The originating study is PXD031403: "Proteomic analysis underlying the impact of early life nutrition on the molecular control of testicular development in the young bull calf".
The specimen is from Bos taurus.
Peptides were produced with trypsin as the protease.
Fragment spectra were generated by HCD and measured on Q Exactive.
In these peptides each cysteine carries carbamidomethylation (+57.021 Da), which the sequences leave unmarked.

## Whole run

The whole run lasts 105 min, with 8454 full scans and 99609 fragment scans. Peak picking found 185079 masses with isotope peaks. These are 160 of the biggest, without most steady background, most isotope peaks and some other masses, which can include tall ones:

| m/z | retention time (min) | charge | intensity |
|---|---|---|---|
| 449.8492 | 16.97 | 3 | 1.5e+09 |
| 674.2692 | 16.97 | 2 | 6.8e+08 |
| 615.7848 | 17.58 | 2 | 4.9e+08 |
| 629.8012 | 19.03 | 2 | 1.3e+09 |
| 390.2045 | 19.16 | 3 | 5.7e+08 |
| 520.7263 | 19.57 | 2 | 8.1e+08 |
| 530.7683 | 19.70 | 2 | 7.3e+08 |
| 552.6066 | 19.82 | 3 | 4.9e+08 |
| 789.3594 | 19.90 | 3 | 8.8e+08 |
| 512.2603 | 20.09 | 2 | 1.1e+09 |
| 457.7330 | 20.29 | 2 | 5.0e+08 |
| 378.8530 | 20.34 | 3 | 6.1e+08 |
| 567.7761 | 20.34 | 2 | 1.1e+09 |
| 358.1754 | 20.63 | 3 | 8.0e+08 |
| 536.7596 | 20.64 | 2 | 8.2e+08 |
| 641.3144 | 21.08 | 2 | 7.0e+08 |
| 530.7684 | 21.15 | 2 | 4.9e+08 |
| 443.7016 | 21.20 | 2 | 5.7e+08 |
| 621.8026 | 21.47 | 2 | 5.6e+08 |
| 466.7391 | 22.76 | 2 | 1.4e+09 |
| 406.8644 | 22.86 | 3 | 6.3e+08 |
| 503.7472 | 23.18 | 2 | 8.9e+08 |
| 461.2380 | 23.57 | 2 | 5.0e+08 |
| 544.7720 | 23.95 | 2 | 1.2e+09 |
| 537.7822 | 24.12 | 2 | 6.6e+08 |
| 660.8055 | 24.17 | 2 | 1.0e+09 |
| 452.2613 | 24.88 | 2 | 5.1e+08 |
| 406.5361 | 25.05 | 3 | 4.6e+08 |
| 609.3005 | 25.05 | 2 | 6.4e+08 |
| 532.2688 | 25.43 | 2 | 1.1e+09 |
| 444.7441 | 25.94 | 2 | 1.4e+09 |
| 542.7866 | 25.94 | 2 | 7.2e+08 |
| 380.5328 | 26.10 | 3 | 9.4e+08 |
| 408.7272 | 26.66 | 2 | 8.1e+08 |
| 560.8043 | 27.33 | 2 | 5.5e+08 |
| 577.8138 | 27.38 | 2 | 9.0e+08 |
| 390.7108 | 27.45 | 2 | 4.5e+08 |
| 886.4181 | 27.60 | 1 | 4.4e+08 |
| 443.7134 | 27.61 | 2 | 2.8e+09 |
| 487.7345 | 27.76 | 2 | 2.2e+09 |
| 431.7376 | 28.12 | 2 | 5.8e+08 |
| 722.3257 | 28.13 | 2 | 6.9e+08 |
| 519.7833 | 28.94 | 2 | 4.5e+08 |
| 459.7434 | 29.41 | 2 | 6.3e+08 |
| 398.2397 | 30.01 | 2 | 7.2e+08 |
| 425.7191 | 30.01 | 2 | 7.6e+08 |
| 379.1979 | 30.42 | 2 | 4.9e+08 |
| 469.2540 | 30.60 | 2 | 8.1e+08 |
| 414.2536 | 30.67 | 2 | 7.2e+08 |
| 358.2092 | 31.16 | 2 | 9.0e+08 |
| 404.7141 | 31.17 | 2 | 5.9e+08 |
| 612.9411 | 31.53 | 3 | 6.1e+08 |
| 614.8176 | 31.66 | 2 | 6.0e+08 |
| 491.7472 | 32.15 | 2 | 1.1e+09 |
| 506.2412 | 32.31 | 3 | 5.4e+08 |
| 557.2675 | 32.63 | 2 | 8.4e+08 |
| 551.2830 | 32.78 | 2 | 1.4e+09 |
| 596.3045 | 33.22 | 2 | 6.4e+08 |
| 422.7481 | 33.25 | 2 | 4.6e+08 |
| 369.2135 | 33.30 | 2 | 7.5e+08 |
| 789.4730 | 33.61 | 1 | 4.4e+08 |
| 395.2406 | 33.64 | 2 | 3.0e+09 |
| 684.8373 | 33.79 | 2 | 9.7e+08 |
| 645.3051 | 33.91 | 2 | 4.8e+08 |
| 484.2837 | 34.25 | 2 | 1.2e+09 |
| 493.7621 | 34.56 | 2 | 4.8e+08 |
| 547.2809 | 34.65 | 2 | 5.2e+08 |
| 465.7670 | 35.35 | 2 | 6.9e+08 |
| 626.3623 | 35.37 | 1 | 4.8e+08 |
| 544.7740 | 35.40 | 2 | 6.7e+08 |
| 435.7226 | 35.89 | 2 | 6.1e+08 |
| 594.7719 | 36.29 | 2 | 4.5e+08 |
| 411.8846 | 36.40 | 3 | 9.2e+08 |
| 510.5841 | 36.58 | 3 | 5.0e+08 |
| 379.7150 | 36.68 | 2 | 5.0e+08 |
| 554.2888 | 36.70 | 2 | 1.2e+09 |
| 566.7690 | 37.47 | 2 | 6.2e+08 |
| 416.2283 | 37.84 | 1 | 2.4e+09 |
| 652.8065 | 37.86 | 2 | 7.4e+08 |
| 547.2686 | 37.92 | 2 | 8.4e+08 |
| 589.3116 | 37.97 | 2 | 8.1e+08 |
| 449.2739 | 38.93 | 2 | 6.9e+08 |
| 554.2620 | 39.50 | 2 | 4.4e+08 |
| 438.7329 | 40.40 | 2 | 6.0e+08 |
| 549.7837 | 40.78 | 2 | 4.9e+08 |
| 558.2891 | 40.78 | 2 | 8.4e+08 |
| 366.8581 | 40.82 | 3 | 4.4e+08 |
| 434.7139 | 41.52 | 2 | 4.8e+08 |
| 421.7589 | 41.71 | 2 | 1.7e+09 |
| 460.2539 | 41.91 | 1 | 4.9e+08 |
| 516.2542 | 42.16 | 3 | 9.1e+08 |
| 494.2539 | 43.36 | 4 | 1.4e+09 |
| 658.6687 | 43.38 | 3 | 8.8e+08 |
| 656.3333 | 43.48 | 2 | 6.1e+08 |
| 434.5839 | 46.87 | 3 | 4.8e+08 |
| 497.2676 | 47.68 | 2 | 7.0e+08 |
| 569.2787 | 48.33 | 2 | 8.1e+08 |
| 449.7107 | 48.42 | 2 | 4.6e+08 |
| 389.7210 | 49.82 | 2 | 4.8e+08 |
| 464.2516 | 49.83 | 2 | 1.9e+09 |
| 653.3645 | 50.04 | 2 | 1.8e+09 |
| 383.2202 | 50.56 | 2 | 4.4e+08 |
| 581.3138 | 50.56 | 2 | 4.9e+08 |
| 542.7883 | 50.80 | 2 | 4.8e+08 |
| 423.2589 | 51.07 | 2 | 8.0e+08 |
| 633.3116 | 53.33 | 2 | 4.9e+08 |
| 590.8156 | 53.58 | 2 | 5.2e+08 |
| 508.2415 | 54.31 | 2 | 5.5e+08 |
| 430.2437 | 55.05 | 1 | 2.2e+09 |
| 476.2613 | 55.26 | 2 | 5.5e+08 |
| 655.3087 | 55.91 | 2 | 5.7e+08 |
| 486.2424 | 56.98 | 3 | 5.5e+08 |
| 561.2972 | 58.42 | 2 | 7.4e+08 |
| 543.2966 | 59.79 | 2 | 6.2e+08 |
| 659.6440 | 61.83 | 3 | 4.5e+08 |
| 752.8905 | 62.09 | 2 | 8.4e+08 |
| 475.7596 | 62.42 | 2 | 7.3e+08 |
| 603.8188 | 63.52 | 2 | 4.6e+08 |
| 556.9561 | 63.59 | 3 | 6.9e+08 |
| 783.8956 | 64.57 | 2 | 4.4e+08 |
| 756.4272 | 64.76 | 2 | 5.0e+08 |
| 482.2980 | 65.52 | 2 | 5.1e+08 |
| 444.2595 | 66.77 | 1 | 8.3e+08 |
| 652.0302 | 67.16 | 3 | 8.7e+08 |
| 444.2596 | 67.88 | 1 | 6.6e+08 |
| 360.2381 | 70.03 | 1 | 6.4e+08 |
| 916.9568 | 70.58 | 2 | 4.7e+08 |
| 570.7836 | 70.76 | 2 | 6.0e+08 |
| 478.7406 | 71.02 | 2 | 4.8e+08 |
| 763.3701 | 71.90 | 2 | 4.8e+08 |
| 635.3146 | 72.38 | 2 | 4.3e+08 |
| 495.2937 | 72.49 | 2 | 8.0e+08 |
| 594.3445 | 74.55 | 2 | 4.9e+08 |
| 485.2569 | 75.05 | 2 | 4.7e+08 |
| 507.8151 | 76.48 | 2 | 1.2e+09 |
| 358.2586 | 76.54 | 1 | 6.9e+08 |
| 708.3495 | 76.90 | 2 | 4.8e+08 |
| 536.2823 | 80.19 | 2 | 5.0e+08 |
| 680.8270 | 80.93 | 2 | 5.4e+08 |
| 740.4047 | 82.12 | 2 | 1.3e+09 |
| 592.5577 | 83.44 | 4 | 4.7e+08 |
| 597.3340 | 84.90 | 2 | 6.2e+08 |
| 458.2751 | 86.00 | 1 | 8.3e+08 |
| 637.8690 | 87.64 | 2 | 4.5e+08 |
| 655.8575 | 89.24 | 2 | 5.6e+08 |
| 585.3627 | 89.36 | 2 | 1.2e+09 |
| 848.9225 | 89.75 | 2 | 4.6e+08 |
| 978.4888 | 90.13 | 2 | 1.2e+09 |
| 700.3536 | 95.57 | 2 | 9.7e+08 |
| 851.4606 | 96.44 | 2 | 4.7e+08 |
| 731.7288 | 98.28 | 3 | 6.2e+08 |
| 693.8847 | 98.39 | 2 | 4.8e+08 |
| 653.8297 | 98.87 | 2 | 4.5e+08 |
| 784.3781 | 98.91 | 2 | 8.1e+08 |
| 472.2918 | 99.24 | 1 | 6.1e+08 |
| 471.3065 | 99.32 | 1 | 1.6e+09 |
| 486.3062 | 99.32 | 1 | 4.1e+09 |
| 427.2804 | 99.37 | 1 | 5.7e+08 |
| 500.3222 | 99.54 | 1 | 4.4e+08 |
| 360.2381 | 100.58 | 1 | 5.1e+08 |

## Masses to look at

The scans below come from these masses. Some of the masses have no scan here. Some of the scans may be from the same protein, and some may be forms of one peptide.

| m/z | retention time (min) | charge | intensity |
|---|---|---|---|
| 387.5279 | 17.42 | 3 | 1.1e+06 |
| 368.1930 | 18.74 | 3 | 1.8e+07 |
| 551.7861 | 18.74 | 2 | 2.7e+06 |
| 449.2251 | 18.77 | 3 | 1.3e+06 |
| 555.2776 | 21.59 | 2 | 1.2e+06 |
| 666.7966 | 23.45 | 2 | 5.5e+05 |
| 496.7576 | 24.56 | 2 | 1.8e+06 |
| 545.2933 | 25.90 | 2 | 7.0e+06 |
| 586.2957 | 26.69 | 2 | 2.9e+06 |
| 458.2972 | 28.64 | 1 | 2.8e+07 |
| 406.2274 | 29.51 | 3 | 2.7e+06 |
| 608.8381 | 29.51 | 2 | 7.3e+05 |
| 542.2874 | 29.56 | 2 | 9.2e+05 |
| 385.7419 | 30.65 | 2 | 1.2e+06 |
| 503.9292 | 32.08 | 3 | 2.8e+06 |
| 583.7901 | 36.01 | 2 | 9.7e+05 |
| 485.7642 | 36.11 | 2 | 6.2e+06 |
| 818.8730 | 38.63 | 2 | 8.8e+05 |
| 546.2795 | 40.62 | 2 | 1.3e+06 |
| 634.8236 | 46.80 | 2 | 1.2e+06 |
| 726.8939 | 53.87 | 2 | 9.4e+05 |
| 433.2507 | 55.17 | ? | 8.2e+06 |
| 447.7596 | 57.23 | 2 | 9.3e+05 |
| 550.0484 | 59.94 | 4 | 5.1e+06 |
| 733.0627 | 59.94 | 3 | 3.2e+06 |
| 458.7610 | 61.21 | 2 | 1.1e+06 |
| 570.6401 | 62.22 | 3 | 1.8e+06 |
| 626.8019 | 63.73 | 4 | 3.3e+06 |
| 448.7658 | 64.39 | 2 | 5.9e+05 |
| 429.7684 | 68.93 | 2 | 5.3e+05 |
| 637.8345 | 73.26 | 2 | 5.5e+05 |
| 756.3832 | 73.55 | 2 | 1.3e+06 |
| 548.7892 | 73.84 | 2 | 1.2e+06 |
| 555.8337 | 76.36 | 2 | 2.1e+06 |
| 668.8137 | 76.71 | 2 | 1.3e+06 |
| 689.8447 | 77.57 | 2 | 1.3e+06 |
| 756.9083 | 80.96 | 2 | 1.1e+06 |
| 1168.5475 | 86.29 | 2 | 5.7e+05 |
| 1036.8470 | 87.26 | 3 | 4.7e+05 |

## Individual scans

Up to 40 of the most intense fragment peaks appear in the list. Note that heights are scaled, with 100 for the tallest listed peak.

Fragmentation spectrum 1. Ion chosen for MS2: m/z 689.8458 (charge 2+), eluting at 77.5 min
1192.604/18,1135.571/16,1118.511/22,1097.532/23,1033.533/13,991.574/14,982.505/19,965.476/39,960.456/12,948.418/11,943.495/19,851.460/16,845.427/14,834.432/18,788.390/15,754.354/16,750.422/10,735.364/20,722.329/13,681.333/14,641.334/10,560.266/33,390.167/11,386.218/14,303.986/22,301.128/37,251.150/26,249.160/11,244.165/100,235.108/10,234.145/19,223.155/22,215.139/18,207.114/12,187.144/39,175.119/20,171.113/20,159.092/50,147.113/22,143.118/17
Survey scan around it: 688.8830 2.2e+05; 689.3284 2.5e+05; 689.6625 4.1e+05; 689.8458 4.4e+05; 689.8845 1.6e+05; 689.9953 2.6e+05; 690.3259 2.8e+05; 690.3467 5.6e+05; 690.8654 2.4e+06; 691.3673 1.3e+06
Annotated peaks: 147.113 y1; 244.165 y2; 735.364 y6; 834.432 y7; 965.476 y8; 1135.571 y10; 1192.604 y11; 301.128 b3; 681.333 p-NH3++; 143.118 internal GI-CO; 171.113 internal GI; 159.092 imm(W)
Best match: WGGIMVYNVDPK
Certainty: 0.99
Runners-up: none
Protein: GPI-anchor transamidase component PIGS (PIGS, Q3SZL5)

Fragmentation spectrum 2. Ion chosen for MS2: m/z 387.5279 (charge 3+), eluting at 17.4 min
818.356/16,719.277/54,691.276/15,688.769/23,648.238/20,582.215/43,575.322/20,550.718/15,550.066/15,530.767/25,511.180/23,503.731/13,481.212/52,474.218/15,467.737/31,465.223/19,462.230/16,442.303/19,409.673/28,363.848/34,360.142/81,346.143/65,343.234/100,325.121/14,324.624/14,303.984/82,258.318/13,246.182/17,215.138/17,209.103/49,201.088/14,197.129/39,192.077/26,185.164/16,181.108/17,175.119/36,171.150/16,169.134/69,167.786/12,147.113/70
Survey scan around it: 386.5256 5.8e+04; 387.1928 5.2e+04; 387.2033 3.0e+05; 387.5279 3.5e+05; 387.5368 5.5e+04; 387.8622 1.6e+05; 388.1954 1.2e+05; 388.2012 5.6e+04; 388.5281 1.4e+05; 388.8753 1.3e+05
Annotated peaks: 147.113 y1; 246.182 y2; 343.234 y3; 442.303 y4; 363.848 y9+++; 209.103 b2; 582.215 b5; 719.277 b6; 360.142 b6++; 409.673 b7++; 467.737 y8-H2O++; 181.108 a2; 691.276 a6; 169.134 internal VP-CO; 197.129 internal VP; 511.180 internal HEED
Best match: AHEEDHVPVK
Certainty: 0.99
Runners-up: none
Protein: Tudor domain-containing protein 1 (TDRD1, A0AAA9TG49)

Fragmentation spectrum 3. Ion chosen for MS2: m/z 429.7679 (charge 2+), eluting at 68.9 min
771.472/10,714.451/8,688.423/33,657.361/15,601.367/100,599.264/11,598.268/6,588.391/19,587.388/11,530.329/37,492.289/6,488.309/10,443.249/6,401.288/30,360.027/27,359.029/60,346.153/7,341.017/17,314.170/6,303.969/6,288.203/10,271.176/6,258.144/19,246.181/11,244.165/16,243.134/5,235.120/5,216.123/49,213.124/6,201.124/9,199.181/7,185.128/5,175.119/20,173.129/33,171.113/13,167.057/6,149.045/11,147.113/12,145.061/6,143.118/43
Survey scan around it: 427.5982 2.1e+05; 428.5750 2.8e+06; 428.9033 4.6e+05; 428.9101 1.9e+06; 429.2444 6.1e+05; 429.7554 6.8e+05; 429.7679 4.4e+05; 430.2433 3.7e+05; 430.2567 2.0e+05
Annotated peaks: 147.113 y1; 246.181 y2; 488.309 y4; 688.423 y6; 171.113 b2; 258.144 b3; 143.118 a2
Best match: GLSLLEVK
Certainty: 0.99
Runners-up: none
Protein: Neuroguidin (NGDN, Q2KII6)
Probable co-eluting peptide: SGLAELLR (2+), giving 145.061 b2; 175.119 y1; 288.203 y2; 401.288 y3; 530.329 y4; 601.367 y5; 714.451 y6; 771.472 y7

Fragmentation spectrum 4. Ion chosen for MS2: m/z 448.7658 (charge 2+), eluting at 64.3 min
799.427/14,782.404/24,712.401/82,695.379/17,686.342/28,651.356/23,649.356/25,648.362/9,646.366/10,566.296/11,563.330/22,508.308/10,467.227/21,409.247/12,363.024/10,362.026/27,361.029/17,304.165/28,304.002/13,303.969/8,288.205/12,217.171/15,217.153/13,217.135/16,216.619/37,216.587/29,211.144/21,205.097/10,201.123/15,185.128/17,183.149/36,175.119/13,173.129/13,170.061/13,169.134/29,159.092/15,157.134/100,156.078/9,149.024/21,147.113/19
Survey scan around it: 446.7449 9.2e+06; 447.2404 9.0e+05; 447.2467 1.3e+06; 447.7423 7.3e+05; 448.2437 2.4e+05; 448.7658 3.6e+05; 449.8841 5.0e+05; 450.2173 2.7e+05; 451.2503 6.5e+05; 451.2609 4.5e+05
Annotated peaks: 147.113 y1; 409.247 y3; 508.308 y4; 712.401 y6; 185.128 b2; 651.356 b6; 695.379 y6-NH3; 157.134 a2; 304.165 internal GFV; 467.227 internal GFVY
Best match: AIGFVYVK
Certainty: 0.98
Runners-up: none
Protein: Hemicentin-1 (HMCN1, E1BE11)

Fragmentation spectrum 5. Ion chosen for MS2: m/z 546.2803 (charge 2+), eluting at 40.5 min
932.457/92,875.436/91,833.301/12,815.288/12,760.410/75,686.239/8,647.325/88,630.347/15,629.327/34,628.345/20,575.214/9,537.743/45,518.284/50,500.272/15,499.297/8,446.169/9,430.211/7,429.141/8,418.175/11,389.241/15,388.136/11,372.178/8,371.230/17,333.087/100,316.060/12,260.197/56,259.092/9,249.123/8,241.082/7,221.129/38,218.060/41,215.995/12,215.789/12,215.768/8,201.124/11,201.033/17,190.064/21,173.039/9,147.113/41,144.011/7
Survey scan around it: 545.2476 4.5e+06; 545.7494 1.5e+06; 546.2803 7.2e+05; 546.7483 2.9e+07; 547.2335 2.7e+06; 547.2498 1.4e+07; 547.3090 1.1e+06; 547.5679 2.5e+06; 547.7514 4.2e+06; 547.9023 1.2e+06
Annotated peaks: no assignments
Best match: DVAM[+15.9949]VTGGLGR
Certainty: 0.60
Runners-up: anything else (0.40)
Protein: V-type proton ATPase subunit S1 (ATP6AP1, P40682), if the peptide is right
Probable co-eluting peptide: CGDLEEELK (2+), giving 147.113 y1; 218.060 b2; 260.197 y2; 333.087 b3; 389.241 y3; 446.169 b4; 518.284 y4; 575.214 b5; 647.325 y5; 760.410 y6; 833.301 b7; 875.436 y7; 932.457 y8

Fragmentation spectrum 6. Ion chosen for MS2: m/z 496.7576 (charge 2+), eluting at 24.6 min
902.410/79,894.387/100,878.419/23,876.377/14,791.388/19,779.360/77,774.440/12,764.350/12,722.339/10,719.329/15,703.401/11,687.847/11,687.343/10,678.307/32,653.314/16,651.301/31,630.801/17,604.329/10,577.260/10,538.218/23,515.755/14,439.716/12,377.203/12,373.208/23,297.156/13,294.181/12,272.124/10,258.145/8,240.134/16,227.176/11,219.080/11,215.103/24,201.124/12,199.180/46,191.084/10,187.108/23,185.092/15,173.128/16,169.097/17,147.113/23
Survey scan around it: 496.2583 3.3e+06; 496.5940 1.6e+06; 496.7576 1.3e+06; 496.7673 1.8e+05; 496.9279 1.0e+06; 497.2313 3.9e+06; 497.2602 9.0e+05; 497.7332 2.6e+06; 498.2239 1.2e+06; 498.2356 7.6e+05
Annotated peaks: 147.113 y1; 185.092 b2; 272.124 b3; 791.388 y8-NH3
Best match: [+42.0106]-AASAPPPPDK
Certainty: 0.50
Runners-up: M[+15.9949]AAVESQLK (0.20); anything else (0.30)
Protein: PBX homeobox interacting protein 1 (PBXIP1, A0A3Q1M273), if the peptide is right

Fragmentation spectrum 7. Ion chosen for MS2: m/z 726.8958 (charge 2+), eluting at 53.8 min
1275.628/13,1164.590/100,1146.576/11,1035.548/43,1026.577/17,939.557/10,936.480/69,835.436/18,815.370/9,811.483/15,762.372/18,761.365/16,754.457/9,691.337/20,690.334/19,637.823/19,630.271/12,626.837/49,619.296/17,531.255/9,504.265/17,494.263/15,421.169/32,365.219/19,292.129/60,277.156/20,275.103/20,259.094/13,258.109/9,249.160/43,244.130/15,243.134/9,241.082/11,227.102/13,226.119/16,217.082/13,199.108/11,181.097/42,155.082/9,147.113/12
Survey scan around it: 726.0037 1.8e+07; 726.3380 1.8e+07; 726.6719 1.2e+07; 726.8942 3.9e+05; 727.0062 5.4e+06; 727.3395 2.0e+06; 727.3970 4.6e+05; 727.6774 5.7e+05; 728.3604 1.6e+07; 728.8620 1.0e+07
Annotated peaks: 754.457 y7; 811.483 y8; 1026.577 y11; 626.837 y13++
Best match: VTPESGAGPAQGLLR
Certainty: 0.90
Runners-up: none
Protein: GATA zinc finger domain containing 2A (GATAD2A, A0A3S5ZPD8)

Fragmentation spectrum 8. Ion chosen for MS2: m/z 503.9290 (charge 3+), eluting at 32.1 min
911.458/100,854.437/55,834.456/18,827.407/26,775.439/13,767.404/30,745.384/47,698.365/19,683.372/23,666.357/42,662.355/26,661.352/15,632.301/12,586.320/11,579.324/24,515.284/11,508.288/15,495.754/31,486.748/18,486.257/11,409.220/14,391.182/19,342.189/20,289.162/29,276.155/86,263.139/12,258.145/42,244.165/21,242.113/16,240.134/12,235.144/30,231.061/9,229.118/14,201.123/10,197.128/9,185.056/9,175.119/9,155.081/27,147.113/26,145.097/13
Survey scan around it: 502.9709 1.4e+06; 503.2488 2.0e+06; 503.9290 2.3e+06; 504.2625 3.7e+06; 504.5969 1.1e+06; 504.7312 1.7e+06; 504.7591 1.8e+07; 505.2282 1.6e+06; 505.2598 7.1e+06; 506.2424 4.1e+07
Annotated peaks: 147.113 y1; 244.165 y2; 515.284 y5; 258.145 y5++; 586.320 y6; 683.372 y7; 342.189 y7++; 698.365 b6; 827.407 b7; 240.134 internal PAA
Best match: MLREPAEPAAAEPK
Certainty: 0.99
Runners-up: none
Protein: PDZ and LIM domain protein 4 (PDLIM4, Q3T005)

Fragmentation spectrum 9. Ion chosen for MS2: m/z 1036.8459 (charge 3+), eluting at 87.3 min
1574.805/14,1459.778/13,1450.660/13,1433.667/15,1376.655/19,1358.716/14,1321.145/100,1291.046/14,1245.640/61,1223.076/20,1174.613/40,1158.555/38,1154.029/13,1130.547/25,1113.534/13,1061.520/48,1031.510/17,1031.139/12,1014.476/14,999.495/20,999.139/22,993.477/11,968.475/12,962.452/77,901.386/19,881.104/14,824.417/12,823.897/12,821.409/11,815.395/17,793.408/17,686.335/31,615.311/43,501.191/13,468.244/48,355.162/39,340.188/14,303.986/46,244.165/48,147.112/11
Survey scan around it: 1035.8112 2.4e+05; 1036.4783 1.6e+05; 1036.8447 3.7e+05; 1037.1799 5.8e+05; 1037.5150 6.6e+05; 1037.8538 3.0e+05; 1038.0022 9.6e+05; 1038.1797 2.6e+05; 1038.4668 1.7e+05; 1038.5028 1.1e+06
Annotated peaks: 147.112 y1; 244.165 y2; 1158.555 y21++; 1223.076 y22++; 1321.145 y24++; 340.188 b3; 468.244 b4; 793.408 b7; 1061.520 b20++; 1376.655 b25++; 815.395 y14-NH3++; 355.162 internal PEQ
Best match: LPEQPVEGPSEIADSSMTRPQEMLELPK
Certainty: 0.90
Runners-up: none
Protein: Protein SON (SON, F1MYN8)

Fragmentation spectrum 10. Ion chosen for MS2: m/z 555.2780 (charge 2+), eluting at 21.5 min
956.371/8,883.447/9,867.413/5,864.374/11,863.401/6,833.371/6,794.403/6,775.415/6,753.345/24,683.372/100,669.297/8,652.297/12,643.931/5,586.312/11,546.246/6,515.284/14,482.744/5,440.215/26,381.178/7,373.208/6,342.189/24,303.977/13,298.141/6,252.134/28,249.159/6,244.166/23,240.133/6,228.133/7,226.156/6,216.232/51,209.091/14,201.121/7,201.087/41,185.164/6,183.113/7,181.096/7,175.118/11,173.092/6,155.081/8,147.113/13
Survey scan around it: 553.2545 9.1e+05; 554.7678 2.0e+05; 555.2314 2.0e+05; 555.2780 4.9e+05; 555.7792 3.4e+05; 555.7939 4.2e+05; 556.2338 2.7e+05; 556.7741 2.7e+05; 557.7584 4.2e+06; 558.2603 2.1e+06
Compared with scan 8, this peptide measures about 400.22 Da lighter. Shared peaks include that scan's y1, y2, y5, y6, y7 and y7++. Moved by the same mass: that scan's b6 to 298.141 (b3 here).
Annotated peaks: 147.113 y1; 244.166 y2; 373.208 y3; 515.284 y5; 586.312 y6; 683.372 y7; 342.189 y7++; 883.447 y9; 298.141 b3; 226.156 y2-H2O; 794.403 y8-H2O; 209.091 b2-H2O; 240.133 internal PAA; 440.215 internal PAAAE
Best match: EPAEPAAAEPK
Certainty: 0.99
Runners-up: none
Protein: PDZ and LIM domain protein 4 (PDLIM4, Q3T005)

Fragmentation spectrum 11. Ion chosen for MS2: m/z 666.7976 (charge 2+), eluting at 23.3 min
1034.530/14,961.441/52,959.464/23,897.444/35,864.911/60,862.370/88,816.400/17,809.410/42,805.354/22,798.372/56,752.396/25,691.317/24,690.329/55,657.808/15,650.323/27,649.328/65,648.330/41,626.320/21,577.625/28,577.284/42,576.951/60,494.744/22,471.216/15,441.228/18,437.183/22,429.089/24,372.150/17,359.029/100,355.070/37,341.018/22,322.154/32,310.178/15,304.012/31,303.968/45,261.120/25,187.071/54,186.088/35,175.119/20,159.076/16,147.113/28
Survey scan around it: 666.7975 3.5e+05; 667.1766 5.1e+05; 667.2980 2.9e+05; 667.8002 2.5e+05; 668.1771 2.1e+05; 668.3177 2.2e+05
Annotated peaks: 175.119 y1; 322.154 y2; 437.183 y3; 690.329 y6; 805.354 y7; 862.370 y8; 961.441 y9; 187.071 b2; 372.150 b4; 471.216 b5; 798.372 y8-CH4SO; 897.444 y9-CH4SO; 159.076 a2
Best match: GEGQVGDGPVDM[+15.9949]R
Certainty: 0.99
Runners-up: none
Protein: GATA zinc finger domain containing 2A (GATAD2A, A0A3S5ZPD8)

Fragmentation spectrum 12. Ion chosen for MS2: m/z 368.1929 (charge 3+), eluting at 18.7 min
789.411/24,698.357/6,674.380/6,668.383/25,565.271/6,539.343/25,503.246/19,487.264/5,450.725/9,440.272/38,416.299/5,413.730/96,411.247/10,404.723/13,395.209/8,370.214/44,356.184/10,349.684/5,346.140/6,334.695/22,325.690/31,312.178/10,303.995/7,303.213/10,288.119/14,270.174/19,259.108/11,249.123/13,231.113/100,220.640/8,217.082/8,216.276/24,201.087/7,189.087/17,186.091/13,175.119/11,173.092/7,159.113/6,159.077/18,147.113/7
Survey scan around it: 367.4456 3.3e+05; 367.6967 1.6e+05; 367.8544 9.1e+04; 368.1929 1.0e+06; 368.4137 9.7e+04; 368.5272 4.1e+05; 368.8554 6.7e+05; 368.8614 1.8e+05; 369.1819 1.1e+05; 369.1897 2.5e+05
Annotated peaks: 147.113 y1; 303.213 y2; 440.272 y3; 220.640 y3++; 539.343 y4; 270.174 y4++; 668.383 y5; 334.695 y5++; 370.214 y6++; 413.730 y7++; 487.264 y8++; 325.690 y5-H2O++; 404.723 y7-H2O++; 259.108 b2-H2O; 346.140 b3-H2O; 249.123 a2; 159.077 internal SA; 173.092 internal AE-CO; 201.087 internal AE; 288.119 internal SAE
Best match: EFSAEVHRK
Certainty: 0.99
Runners-up: none
Protein: Large ribosomal subunit protein uL18 (RPL5, Q58DW5)

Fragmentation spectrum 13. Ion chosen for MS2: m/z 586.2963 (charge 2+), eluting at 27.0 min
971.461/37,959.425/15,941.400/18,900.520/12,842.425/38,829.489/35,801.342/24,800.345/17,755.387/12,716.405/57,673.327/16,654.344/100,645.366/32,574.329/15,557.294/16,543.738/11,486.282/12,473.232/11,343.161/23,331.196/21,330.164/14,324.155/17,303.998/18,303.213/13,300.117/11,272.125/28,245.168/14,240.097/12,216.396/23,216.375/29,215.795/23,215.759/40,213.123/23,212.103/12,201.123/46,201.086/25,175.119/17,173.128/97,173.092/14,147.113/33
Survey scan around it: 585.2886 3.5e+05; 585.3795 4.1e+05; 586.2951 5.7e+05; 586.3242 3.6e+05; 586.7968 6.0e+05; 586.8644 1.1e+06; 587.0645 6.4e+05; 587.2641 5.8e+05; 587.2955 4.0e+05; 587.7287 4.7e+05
Annotated peaks: 147.113 y1; 331.196 y3; 557.294 y5; 654.344 y6; 755.387 y7; 842.425 y8; 971.461 y9; 201.123 b2; 330.164 b3; 173.128 a2; 324.155 internal PPE
Best match: SLESTPPEPSK
Certainty: 0.99
Runners-up: none
Protein: Protein SON (SON, F1MYN8)

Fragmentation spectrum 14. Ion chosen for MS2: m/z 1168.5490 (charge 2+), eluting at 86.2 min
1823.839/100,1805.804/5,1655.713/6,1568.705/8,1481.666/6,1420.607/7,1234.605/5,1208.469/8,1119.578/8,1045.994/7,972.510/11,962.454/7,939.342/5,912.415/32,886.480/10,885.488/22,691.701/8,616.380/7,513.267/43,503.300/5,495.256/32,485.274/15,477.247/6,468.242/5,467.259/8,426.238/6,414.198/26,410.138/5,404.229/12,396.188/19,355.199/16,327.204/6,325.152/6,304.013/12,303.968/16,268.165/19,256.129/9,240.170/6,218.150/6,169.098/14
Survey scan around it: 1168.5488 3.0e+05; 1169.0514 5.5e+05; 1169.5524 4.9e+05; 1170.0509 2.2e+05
Annotated peaks: 218.150 y2; 404.229 y3; 503.300 y4; 616.380 y5; 885.488 y8; 972.510 y9; 1119.578 y10; 1234.605 y11; 1481.666 y13; 1568.705 y14; 1655.713 y15; 1823.839 y17; 912.415 y17++; 1045.994 y20++; 414.198 b5; 513.267 b6; 1805.804 y17-H2O; 325.152 b4-H2O; 396.188 b5-H2O; 495.256 b6-H2O; 485.274 a6; 169.098 internal PA; 256.129 internal ASP; 268.165 internal PAV; 355.199 internal SPAV
Best match: SASPAVPASSSCDFSPGDLVWAK
Certainty: 0.99
Runners-up: none
Protein: DNA mismatch repair protein (MSH6, A0AAA9SZP1)

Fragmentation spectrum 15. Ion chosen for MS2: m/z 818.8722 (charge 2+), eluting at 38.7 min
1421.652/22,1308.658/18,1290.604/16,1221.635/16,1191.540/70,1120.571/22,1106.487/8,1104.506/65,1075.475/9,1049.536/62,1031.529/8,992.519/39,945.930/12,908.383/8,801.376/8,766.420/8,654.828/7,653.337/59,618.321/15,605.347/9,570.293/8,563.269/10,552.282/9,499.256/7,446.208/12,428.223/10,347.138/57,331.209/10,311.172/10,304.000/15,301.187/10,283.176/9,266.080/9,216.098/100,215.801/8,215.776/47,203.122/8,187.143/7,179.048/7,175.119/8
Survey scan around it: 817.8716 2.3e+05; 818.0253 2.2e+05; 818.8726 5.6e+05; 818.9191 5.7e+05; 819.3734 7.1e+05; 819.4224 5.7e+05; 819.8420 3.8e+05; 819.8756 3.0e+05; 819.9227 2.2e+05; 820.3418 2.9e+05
Annotated peaks: 563.269 y5; 908.383 y8; 1104.506 y10; 1191.540 y11; 1290.604 y12; 1421.652 y13; 216.098 b2; 347.138 b3; 446.208 b4
Best match: SQMVSPVTEDATEDK
Certainty: 0.90
Runners-up: none
Protein: Transmembrane p24 trafficking protein family member 8 (TMED8, E1BNI6)
Probable co-eluting peptide: AGSISTAGPELPGAGHSK (2+), giving 428.223 y4; 653.337 y7; 766.420 y8; 992.519 y10; 1049.536 y11; 1120.571 y12; 1308.658 y14

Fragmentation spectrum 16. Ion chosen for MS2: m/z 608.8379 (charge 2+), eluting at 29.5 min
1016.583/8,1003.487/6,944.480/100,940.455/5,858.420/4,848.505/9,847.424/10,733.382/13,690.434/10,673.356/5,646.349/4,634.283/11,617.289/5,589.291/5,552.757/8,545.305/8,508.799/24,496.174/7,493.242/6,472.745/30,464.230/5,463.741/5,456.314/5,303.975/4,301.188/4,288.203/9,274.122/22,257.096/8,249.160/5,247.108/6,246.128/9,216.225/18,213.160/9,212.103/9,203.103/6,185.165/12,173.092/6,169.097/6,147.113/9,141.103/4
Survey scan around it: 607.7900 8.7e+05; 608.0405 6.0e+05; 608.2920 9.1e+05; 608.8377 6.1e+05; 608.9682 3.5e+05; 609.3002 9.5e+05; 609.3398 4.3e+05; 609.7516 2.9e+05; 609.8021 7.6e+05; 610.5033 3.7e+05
Annotated peaks: 147.113 y1; 456.314 y4; 690.434 y6; 848.505 y8; 1016.583 y10; 508.799 y10++; 858.420 b9; 173.092 a2
Best match: AEPASAPHPVLK
Certainty: 0.99
Runners-up: none
Protein: GATA zinc finger domain containing 2A (GATAD2A, A0A3S5ZPD8)

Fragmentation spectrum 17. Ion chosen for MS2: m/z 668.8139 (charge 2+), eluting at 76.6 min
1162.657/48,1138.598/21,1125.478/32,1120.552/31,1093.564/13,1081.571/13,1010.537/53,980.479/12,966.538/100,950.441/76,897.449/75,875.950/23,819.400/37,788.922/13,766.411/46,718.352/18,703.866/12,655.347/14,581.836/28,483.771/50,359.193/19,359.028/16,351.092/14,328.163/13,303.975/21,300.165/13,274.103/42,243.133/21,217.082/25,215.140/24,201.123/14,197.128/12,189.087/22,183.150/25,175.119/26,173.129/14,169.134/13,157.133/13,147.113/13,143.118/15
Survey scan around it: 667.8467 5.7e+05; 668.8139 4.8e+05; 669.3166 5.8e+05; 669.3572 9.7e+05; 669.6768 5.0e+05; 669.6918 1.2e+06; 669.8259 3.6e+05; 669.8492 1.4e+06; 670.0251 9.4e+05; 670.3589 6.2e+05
Annotated peaks: 175.119 y1; 718.352 y5; 819.400 y6; 950.441 y7; 1120.552 y9; 217.082 b2; 274.103 b3; 189.087 a2
Best match: SEGIMTWELDR
Certainty: 0.99
Runners-up: none
Protein: GPI-anchor transamidase component PIGS (PIGS, Q3SZL5)

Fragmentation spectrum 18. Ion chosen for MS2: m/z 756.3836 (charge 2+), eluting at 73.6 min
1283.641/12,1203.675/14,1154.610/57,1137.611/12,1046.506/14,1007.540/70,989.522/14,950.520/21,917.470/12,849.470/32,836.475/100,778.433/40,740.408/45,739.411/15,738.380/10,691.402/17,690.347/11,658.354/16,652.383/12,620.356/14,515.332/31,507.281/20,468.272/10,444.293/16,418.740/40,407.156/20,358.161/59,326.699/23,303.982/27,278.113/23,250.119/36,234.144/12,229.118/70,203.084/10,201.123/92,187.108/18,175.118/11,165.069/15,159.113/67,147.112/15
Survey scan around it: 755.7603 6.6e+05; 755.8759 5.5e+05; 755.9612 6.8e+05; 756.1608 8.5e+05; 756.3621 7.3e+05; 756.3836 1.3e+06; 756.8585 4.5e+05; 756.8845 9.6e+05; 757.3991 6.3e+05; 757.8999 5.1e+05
Annotated peaks: 147.112 y1; 234.144 y2; 507.281 y5; 620.356 y6; 691.402 y7; 778.433 y8; 849.470 y9; 950.520 y10; 1007.540 y11; 1154.610 y12; 1283.641 y13; 229.118 b2; 358.161 b3; 989.522 y11-H2O; 690.347 y14-NH3++; 201.123 a2; 159.113 internal SV-CO; 187.108 internal SV
Best match: DLEFGTASALSSVSK
Certainty: 0.99
Runners-up: none
Protein: Protein SON (SON, F1MYN8)

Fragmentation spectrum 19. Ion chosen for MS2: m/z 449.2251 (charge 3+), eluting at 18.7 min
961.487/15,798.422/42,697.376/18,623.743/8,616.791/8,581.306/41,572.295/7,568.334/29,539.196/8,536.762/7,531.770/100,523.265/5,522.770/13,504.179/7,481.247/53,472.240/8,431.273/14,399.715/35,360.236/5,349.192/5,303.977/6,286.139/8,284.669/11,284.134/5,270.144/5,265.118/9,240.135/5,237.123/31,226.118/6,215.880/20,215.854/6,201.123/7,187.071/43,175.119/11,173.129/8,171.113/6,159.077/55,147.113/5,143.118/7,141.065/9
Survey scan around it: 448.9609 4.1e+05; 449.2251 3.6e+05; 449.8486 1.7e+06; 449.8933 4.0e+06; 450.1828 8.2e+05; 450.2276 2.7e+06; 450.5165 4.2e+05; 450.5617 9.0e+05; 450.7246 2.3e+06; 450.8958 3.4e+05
Annotated peaks: no assignments
Best match: unidentified

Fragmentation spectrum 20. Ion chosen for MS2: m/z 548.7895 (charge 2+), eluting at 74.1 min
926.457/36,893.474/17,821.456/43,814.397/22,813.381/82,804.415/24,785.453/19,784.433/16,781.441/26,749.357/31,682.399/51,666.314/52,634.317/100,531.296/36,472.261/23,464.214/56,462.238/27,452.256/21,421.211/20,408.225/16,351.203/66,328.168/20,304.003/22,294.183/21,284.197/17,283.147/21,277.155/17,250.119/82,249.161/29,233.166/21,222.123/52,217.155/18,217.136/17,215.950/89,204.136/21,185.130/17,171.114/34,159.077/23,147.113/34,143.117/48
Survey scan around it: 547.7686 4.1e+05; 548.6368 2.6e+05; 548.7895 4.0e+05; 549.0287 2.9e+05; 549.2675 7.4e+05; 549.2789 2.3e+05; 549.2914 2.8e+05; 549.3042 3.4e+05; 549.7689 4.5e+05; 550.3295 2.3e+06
Annotated peaks: 147.113 y1; 666.314 y6; 813.381 y7; 926.457 y8; 171.114 b2; 284.197 b3; 143.117 a2
Best match: GLIFMETSAK
Certainty: 0.80
Runners-up: GLLFMETSAK (0.10)
Protein: RAB2A, member RAS oncogene family (RAB2A, A0A3Q1MHX8)

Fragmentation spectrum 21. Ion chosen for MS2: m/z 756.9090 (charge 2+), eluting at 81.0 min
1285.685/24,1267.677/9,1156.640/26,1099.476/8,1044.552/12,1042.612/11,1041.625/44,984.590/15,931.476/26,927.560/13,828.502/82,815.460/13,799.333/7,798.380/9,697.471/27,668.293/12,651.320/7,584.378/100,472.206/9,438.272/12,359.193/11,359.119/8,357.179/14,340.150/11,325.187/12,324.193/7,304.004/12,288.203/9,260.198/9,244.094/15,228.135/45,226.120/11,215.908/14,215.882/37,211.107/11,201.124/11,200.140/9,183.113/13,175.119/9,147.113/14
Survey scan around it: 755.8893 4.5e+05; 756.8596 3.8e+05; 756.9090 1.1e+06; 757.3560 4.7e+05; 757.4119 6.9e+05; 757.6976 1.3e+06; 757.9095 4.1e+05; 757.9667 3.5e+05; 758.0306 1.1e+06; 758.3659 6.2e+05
Annotated peaks: 147.113 y1; 260.198 y2; 584.378 y5; 697.471 y6; 828.502 y7; 927.560 y8; 984.590 y9; 1041.625 y10; 1156.640 y11; 1285.685 y12; 228.135 b2; 357.179 b3; 472.206 b4; 1267.677 y12-H2O; 211.107 b2-NH3; 340.150 b3-NH3; 668.293 b7-NH3; 799.333 b8-NH3; 200.140 a2; 226.120 internal PQ; 244.094 internal NE; 325.187 internal PQV; 359.119 internal NED; 438.272 internal LPQV
Best match: LNEDGGVMLPQVLK
Certainty: 0.99
Runners-up: none
Protein: DNA mismatch repair protein (MSH6, A0AAA9SZP1)

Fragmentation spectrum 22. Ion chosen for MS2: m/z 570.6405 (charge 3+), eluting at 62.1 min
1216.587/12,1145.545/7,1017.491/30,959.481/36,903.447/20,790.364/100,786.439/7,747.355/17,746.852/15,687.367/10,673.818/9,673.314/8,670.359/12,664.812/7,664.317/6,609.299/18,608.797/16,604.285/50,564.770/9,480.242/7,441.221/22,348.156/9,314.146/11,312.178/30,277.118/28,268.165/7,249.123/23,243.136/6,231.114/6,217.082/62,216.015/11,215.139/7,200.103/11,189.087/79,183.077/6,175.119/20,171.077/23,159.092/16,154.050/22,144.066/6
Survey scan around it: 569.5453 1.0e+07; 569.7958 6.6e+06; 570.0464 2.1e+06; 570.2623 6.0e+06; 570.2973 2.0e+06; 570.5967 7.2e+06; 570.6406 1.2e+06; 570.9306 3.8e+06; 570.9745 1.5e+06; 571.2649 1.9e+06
Annotated peaks: 959.481 y8; 480.242 y8++; 670.359 y12++
Best match: AGIEGPLLPSEVERDK
Certainty: 0.60
Runners-up: anything else (0.40)
Protein: Protein SON (SON, F1MYN8), if the peptide is right
Probable co-eluting peptide: SEFEAQNIWYEHR (3+), giving 175.119 y1; 217.082 b2; 312.178 y2; 441.221 y3; 604.285 y4; 790.364 y5; 903.447 y6; 1017.491 y7; 1145.545 y8; 1216.587 y9

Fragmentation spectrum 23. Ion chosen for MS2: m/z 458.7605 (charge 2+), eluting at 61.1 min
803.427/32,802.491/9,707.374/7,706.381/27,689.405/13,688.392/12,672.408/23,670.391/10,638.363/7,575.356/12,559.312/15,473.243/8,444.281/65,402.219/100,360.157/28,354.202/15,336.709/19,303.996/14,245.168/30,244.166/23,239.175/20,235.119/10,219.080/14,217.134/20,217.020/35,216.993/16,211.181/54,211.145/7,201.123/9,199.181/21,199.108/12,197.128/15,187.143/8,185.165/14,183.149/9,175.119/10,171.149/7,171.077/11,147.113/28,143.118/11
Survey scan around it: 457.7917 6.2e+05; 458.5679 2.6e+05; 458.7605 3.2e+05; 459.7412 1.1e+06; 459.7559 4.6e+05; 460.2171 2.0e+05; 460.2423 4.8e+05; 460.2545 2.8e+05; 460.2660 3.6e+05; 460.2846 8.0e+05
Annotated peaks: 147.113 y1; 444.281 y4; 559.312 y5; 706.381 y6; 803.427 y7; 402.219 y7++; 211.145 b2; 473.243 b4; 183.149 a2; 360.157 internal PFD
Best match: IPFDPSLK
Certainty: 0.99
Runners-up: none
Protein: Hemicentin-1 (HMCN1, E1BE11)

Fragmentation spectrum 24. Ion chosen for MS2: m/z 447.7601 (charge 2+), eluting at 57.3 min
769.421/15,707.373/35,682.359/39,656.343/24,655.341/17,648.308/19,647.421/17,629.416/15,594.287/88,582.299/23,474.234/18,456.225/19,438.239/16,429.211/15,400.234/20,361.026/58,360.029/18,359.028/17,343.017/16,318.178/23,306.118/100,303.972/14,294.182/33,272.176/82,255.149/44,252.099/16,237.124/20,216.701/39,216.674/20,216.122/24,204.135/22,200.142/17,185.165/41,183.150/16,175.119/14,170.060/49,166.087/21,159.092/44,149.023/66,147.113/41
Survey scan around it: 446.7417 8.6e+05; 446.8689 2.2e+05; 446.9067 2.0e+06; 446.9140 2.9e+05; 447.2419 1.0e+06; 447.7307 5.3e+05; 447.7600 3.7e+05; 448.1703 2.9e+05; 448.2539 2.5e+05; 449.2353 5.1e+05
Annotated peaks: 147.113 y1; 682.359 y6; 185.165 a2
Best match: LVMYGLAK
Certainty: 0.90
Runners-up: none
Protein: Tudor domain-containing protein 1 (TDRD1, A0AAA9TG49)

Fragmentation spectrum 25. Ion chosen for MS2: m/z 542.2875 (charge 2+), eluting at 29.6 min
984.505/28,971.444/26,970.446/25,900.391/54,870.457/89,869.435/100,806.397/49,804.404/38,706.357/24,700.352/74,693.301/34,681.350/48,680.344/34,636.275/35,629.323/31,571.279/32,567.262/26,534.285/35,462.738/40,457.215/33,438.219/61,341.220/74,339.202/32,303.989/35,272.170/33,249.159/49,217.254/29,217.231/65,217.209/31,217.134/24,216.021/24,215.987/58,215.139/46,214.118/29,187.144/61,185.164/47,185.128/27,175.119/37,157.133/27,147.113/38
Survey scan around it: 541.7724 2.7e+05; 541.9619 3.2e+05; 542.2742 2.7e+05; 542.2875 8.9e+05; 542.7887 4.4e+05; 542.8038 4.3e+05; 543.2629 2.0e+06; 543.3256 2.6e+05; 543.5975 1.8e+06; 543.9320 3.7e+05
Annotated peaks: 147.113 y1; 341.220 y3; 700.352 y6; 870.457 y8; 984.505 y9; 214.118 b2
Best match: VNGLTEEPPK
Certainty: 0.99
Runners-up: none
Protein: GATA zinc finger domain containing 2A (GATAD2A, A0A3S5ZPD8)

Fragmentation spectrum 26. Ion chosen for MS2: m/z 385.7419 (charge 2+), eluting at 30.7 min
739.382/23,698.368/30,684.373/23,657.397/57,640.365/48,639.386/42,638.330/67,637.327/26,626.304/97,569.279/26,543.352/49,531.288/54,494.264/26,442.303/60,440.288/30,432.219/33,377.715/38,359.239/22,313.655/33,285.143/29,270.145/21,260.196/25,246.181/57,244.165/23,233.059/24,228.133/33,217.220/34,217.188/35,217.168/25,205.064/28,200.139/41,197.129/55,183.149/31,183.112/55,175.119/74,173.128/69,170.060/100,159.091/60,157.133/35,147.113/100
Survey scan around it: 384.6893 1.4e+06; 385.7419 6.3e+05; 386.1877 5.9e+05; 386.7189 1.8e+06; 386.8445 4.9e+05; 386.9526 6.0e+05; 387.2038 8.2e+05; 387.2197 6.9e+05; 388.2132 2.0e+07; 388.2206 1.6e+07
Annotated peaks: 147.113 y1; 246.181 y2; 442.303 y4; 543.352 y5; 657.397 y6; 228.133 b2; 639.386 y6-H2O; 640.365 y6-NH3; 200.139 a2
Best match: LNTPVVK
Certainty: 0.80
Runners-up: INPSIVK (0.15)
Protein: Ral transcription factor IIIC subunit 1 (GTF3C1, E1BNY8), if the peptide is right

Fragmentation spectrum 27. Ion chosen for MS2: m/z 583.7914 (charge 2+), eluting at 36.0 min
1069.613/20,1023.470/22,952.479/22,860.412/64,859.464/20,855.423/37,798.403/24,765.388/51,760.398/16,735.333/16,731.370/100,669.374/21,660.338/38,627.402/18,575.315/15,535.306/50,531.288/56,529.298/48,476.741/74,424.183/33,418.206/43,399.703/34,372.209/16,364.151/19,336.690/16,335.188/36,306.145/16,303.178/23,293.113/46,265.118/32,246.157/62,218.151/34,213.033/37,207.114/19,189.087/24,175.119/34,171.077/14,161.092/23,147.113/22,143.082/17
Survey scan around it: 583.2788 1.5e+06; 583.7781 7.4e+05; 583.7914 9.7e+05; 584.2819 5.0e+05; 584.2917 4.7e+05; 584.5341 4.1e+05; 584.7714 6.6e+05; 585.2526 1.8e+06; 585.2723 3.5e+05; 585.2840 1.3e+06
Annotated peaks: 147.113 y1; 218.151 y2; 529.298 y5; 798.403 y8; 399.703 y8++; 855.423 y9; 952.479 y10; 476.741 y10++; 735.333 b8; 424.183 internal PGPGD
Best match: [+42.0106]-ATPGPGDPVDAK
Certainty: 0.90
Runners-up: none
Protein: Cytochrome c oxidase assembly factor 3 homolog, mitochondrial (COA3, Q3T0E3)
Probable co-eluting peptide: AAYEAELGDAR (2+), giving 143.082 b2; 175.119 y1; 246.157 y2; 306.145 b3; 418.206 y4; 531.288 y5; 731.370 y7; 860.412 y8; 1023.470 y9

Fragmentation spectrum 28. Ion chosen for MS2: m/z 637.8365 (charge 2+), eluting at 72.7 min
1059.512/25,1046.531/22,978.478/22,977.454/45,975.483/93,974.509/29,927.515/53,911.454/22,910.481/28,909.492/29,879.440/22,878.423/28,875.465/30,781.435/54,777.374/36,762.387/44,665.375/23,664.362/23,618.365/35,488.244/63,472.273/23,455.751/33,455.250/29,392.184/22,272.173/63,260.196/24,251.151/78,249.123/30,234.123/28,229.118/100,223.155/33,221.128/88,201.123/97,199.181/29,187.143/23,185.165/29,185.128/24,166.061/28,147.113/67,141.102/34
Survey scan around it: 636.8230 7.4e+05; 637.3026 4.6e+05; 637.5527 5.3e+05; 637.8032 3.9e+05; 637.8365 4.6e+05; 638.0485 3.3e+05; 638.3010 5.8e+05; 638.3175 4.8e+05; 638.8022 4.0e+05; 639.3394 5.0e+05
Annotated peaks: 147.113 y1; 260.196 y2; 472.273 y4; 977.454 y9; 185.128 b2; 455.250 y4-NH3
Best match: ALIGFEGDPDLK
Certainty: 0.90
Runners-up: none
Protein: Ral transcription factor IIIC subunit 1 (GTF3C1, E1BNY8)

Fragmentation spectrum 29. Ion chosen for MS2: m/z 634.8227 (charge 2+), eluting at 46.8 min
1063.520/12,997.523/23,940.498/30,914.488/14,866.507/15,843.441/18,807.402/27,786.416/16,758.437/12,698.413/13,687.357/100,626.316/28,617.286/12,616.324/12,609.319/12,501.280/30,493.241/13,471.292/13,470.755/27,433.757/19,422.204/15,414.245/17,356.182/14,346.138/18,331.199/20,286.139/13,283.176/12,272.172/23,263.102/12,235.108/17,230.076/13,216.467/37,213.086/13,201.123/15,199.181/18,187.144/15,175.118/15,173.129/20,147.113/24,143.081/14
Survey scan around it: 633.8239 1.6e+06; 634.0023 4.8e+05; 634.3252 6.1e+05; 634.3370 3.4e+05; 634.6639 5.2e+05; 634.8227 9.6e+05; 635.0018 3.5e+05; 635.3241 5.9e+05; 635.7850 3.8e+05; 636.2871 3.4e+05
Annotated peaks: 175.118 y1; 414.245 y4; 501.280 y5; 687.357 y6; 786.416 y7; 843.441 y8; 940.498 y9; 470.755 y9++; 997.523 y10; 143.081 b2; 626.316 p-NH3++
Best match: AAEGPGVWSPAAR
Certainty: 0.99
Runners-up: none
Protein: Transmembrane p24 trafficking protein family member 8 (TMED8, E1BNI6)

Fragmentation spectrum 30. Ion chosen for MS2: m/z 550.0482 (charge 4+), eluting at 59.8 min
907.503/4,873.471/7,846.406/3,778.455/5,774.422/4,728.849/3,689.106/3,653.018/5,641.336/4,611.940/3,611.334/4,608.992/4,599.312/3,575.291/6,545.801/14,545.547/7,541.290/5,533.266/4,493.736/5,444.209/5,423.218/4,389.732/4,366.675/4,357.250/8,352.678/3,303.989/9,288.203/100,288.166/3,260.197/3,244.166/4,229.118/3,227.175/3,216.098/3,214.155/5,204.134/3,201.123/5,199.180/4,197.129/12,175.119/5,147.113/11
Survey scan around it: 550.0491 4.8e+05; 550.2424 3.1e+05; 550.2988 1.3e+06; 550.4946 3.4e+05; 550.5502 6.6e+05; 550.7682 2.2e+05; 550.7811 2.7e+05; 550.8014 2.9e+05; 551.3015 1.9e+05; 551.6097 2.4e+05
Annotated peaks: 147.113 y1; 260.197 y2; 357.250 y3; 778.455 y7; 389.732 y7++; 907.503 y8; 611.334 y11++; 366.675 b6-H2O++; 846.406 b7-NH3; 423.218 b7-H2O++; 214.155 a2; 545.547 p-H2O++++; 444.209 internal SQVE; 545.801 p-H2O++++ 13C
Best match: QINQEHLISQVEGHQVPLK
Certainty: 0.90
Runners-up: none
Protein: EKC/KEOPS complex subunit TPRKB (TPRKB, E1BN75)

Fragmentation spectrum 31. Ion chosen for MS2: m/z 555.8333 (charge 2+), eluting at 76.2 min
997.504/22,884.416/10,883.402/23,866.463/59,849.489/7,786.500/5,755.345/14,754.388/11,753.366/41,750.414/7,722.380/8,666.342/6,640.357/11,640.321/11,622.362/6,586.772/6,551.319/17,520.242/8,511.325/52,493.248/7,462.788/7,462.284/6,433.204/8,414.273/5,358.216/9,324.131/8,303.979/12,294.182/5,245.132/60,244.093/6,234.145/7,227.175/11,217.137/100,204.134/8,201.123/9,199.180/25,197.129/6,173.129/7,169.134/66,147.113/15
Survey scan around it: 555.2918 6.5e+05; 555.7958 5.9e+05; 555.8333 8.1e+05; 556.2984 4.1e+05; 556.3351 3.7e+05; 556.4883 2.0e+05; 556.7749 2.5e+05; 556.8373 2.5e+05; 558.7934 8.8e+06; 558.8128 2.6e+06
Annotated peaks: 147.113 y1; 414.273 y4; 511.325 y5; 245.132 b2; 358.216 b3; 201.123 y2-NH3; 622.362 y6-H2O; 217.137 a2; 294.182 internal PPV
Best match: IMLLEPPVAK
Certainty: 0.99
Runners-up: none
Protein: Protein SON (SON, F1MYN8)

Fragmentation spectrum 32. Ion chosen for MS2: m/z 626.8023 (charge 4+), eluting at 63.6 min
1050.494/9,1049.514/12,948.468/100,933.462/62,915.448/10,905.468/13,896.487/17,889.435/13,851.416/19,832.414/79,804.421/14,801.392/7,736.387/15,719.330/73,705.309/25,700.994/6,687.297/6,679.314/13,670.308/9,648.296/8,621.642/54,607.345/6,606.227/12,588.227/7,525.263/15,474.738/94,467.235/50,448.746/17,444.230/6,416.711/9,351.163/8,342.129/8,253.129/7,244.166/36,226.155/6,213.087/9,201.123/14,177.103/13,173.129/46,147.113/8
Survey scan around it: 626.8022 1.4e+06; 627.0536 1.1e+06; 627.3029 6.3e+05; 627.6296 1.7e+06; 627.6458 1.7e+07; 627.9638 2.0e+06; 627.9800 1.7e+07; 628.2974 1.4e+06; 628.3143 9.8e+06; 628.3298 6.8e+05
Annotated peaks: 147.113 y1; 1050.494 y18++; 201.123 b2; 444.230 b5-H2O; 648.296 b13-NH3++; 173.129 a2
Best match: TVGFGTNNAEHIAYLEHNPYEK
Certainty: 0.55
Runners-up: GRGYTQTASSYSDQGSDVSLTVPK (0.05); anything else (0.40)
Protein: Cell division cycle 5-like protein (CDC5L, Q2KJC1), if the peptide is right

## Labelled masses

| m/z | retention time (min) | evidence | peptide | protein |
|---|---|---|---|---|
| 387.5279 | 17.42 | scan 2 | AHEEDHVPVK | TDRD1 |
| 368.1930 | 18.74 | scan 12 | EFSAEVHRK | RPL5 |
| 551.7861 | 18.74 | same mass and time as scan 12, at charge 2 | EFSAEVHRK | RPL5 |
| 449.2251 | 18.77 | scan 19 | not assigned | - |
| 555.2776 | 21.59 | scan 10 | EPAEPAAAEPK | PDLIM4 |
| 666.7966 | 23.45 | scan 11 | GEGQVGDGPVDM[+15.9949]R | GATAD2A |
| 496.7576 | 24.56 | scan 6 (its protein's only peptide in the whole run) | [+42.0106]-AASAPPPPDK (only a guess) | PBXIP1, if the peptide is right (rests on one peptide) |
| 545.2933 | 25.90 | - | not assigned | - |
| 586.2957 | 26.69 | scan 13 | SLESTPPEPSK | SON |
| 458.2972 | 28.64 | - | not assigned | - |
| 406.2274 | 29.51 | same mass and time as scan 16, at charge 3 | AEPASAPHPVLK | GATAD2A |
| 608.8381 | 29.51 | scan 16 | AEPASAPHPVLK | GATAD2A |
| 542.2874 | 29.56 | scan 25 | VNGLTEEPPK | GATAD2A |
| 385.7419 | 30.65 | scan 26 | LNTPVVK (uncertain) | GTF3C1, if the peptide is right |
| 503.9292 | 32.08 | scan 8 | MLREPAEPAAAEPK | PDLIM4 |
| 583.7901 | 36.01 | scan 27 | [+42.0106]-ATPGPGDPVDAK | COA3 |
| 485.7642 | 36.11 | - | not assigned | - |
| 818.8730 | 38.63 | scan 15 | SQMVSPVTEDATEDK | TMED8 |
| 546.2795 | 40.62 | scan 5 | DVAM[+15.9949]VTGGLGR (uncertain) | ATP6AP1, if the peptide is right |
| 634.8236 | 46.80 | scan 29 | AAEGPGVWSPAAR | TMED8 |
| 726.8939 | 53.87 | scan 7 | VTPESGAGPAQGLLR | GATAD2A |
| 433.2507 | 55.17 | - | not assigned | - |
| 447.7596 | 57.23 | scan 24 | LVMYGLAK | TDRD1 |
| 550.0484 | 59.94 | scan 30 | QINQEHLISQVEGHQVPLK | TPRKB |
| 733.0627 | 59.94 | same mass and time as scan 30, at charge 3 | QINQEHLISQVEGHQVPLK | TPRKB |
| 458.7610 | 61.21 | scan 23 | IPFDPSLK | HMCN1 |
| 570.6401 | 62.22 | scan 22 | AGIEGPLLPSEVERDK (uncertain) | SON, if the peptide is right |
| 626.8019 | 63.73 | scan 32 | TVGFGTNNAEHIAYLEHNPYEK (uncertain) | CDC5L, if the peptide is right |
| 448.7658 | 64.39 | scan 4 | AIGFVYVK | HMCN1 |
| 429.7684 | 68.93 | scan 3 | GLSLLEVK | NGDN |
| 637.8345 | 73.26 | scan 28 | ALIGFEGDPDLK | GTF3C1 |
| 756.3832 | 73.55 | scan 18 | DLEFGTASALSSVSK | SON |
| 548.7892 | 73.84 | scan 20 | GLIFMETSAK (I or L uncertain) | RAB2A |
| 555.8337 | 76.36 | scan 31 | IMLLEPPVAK | SON |
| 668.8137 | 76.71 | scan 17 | SEGIMTWELDR | PIGS |
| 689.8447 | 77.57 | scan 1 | WGGIMVYNVDPK | PIGS |
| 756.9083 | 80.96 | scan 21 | LNEDGGVMLPQVLK | MSH6 |
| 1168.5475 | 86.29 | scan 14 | SASPAVPASSSCDFSPGDLVWAK | MSH6 |
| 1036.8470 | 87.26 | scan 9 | LPEQPVEGPSEIADSSMTRPQEMLELPK | SON |

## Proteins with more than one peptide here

- Scans 1 and 17: 2 peptides of GPI-anchor transamidase component PIGS (PIGS, Q3SZL5). These scans cover residues 356-367 and 415-425 of its 555 residues.
- Scans 2 and 24: 2 peptides of Tudor domain-containing protein 1 (TDRD1, A0AAA9TG49). These scans cover residues 344-353 and 1155-1162 of its 1229 residues.
- Scans 4 and 23: 2 peptides of Hemicentin-1 (HMCN1, E1BE11). These scans cover residues 238-245 and 4339-4346 of its 5635 residues.
- Scans 7, 11, 16 and 25: 4 peptides of GATA zinc finger domain containing 2A (GATAD2A, A0A3S5ZPD8). These scans cover residues 55-69, 79-91, 122-131 and 494-505 of its 639 residues.
- Scans 8 and 10: 2 peptides of PDZ and LIM domain protein 4 (PDLIM4, Q3T005). These scans cover residues 194-207 of its 331 residues.
- Scans 9, 13, 18 and 31: 4 peptides of Protein SON (SON, F1MYN8). These scans cover residues 276-296, 336-363 and 1610-1624 of its 2422 residues. Scan 22 may belong here too.
- Scans 14 and 21: 2 peptides of DNA mismatch repair protein (MSH6, A0AAA9SZP1). These scans cover residues 77-99 and 664-677 of its 1378 residues.
- Scans 15 and 29: 2 peptides of Transmembrane p24 trafficking protein family member 8 (TMED8, E1BNI6). These scans cover residues 6-18 and 68-82 of its 331 residues.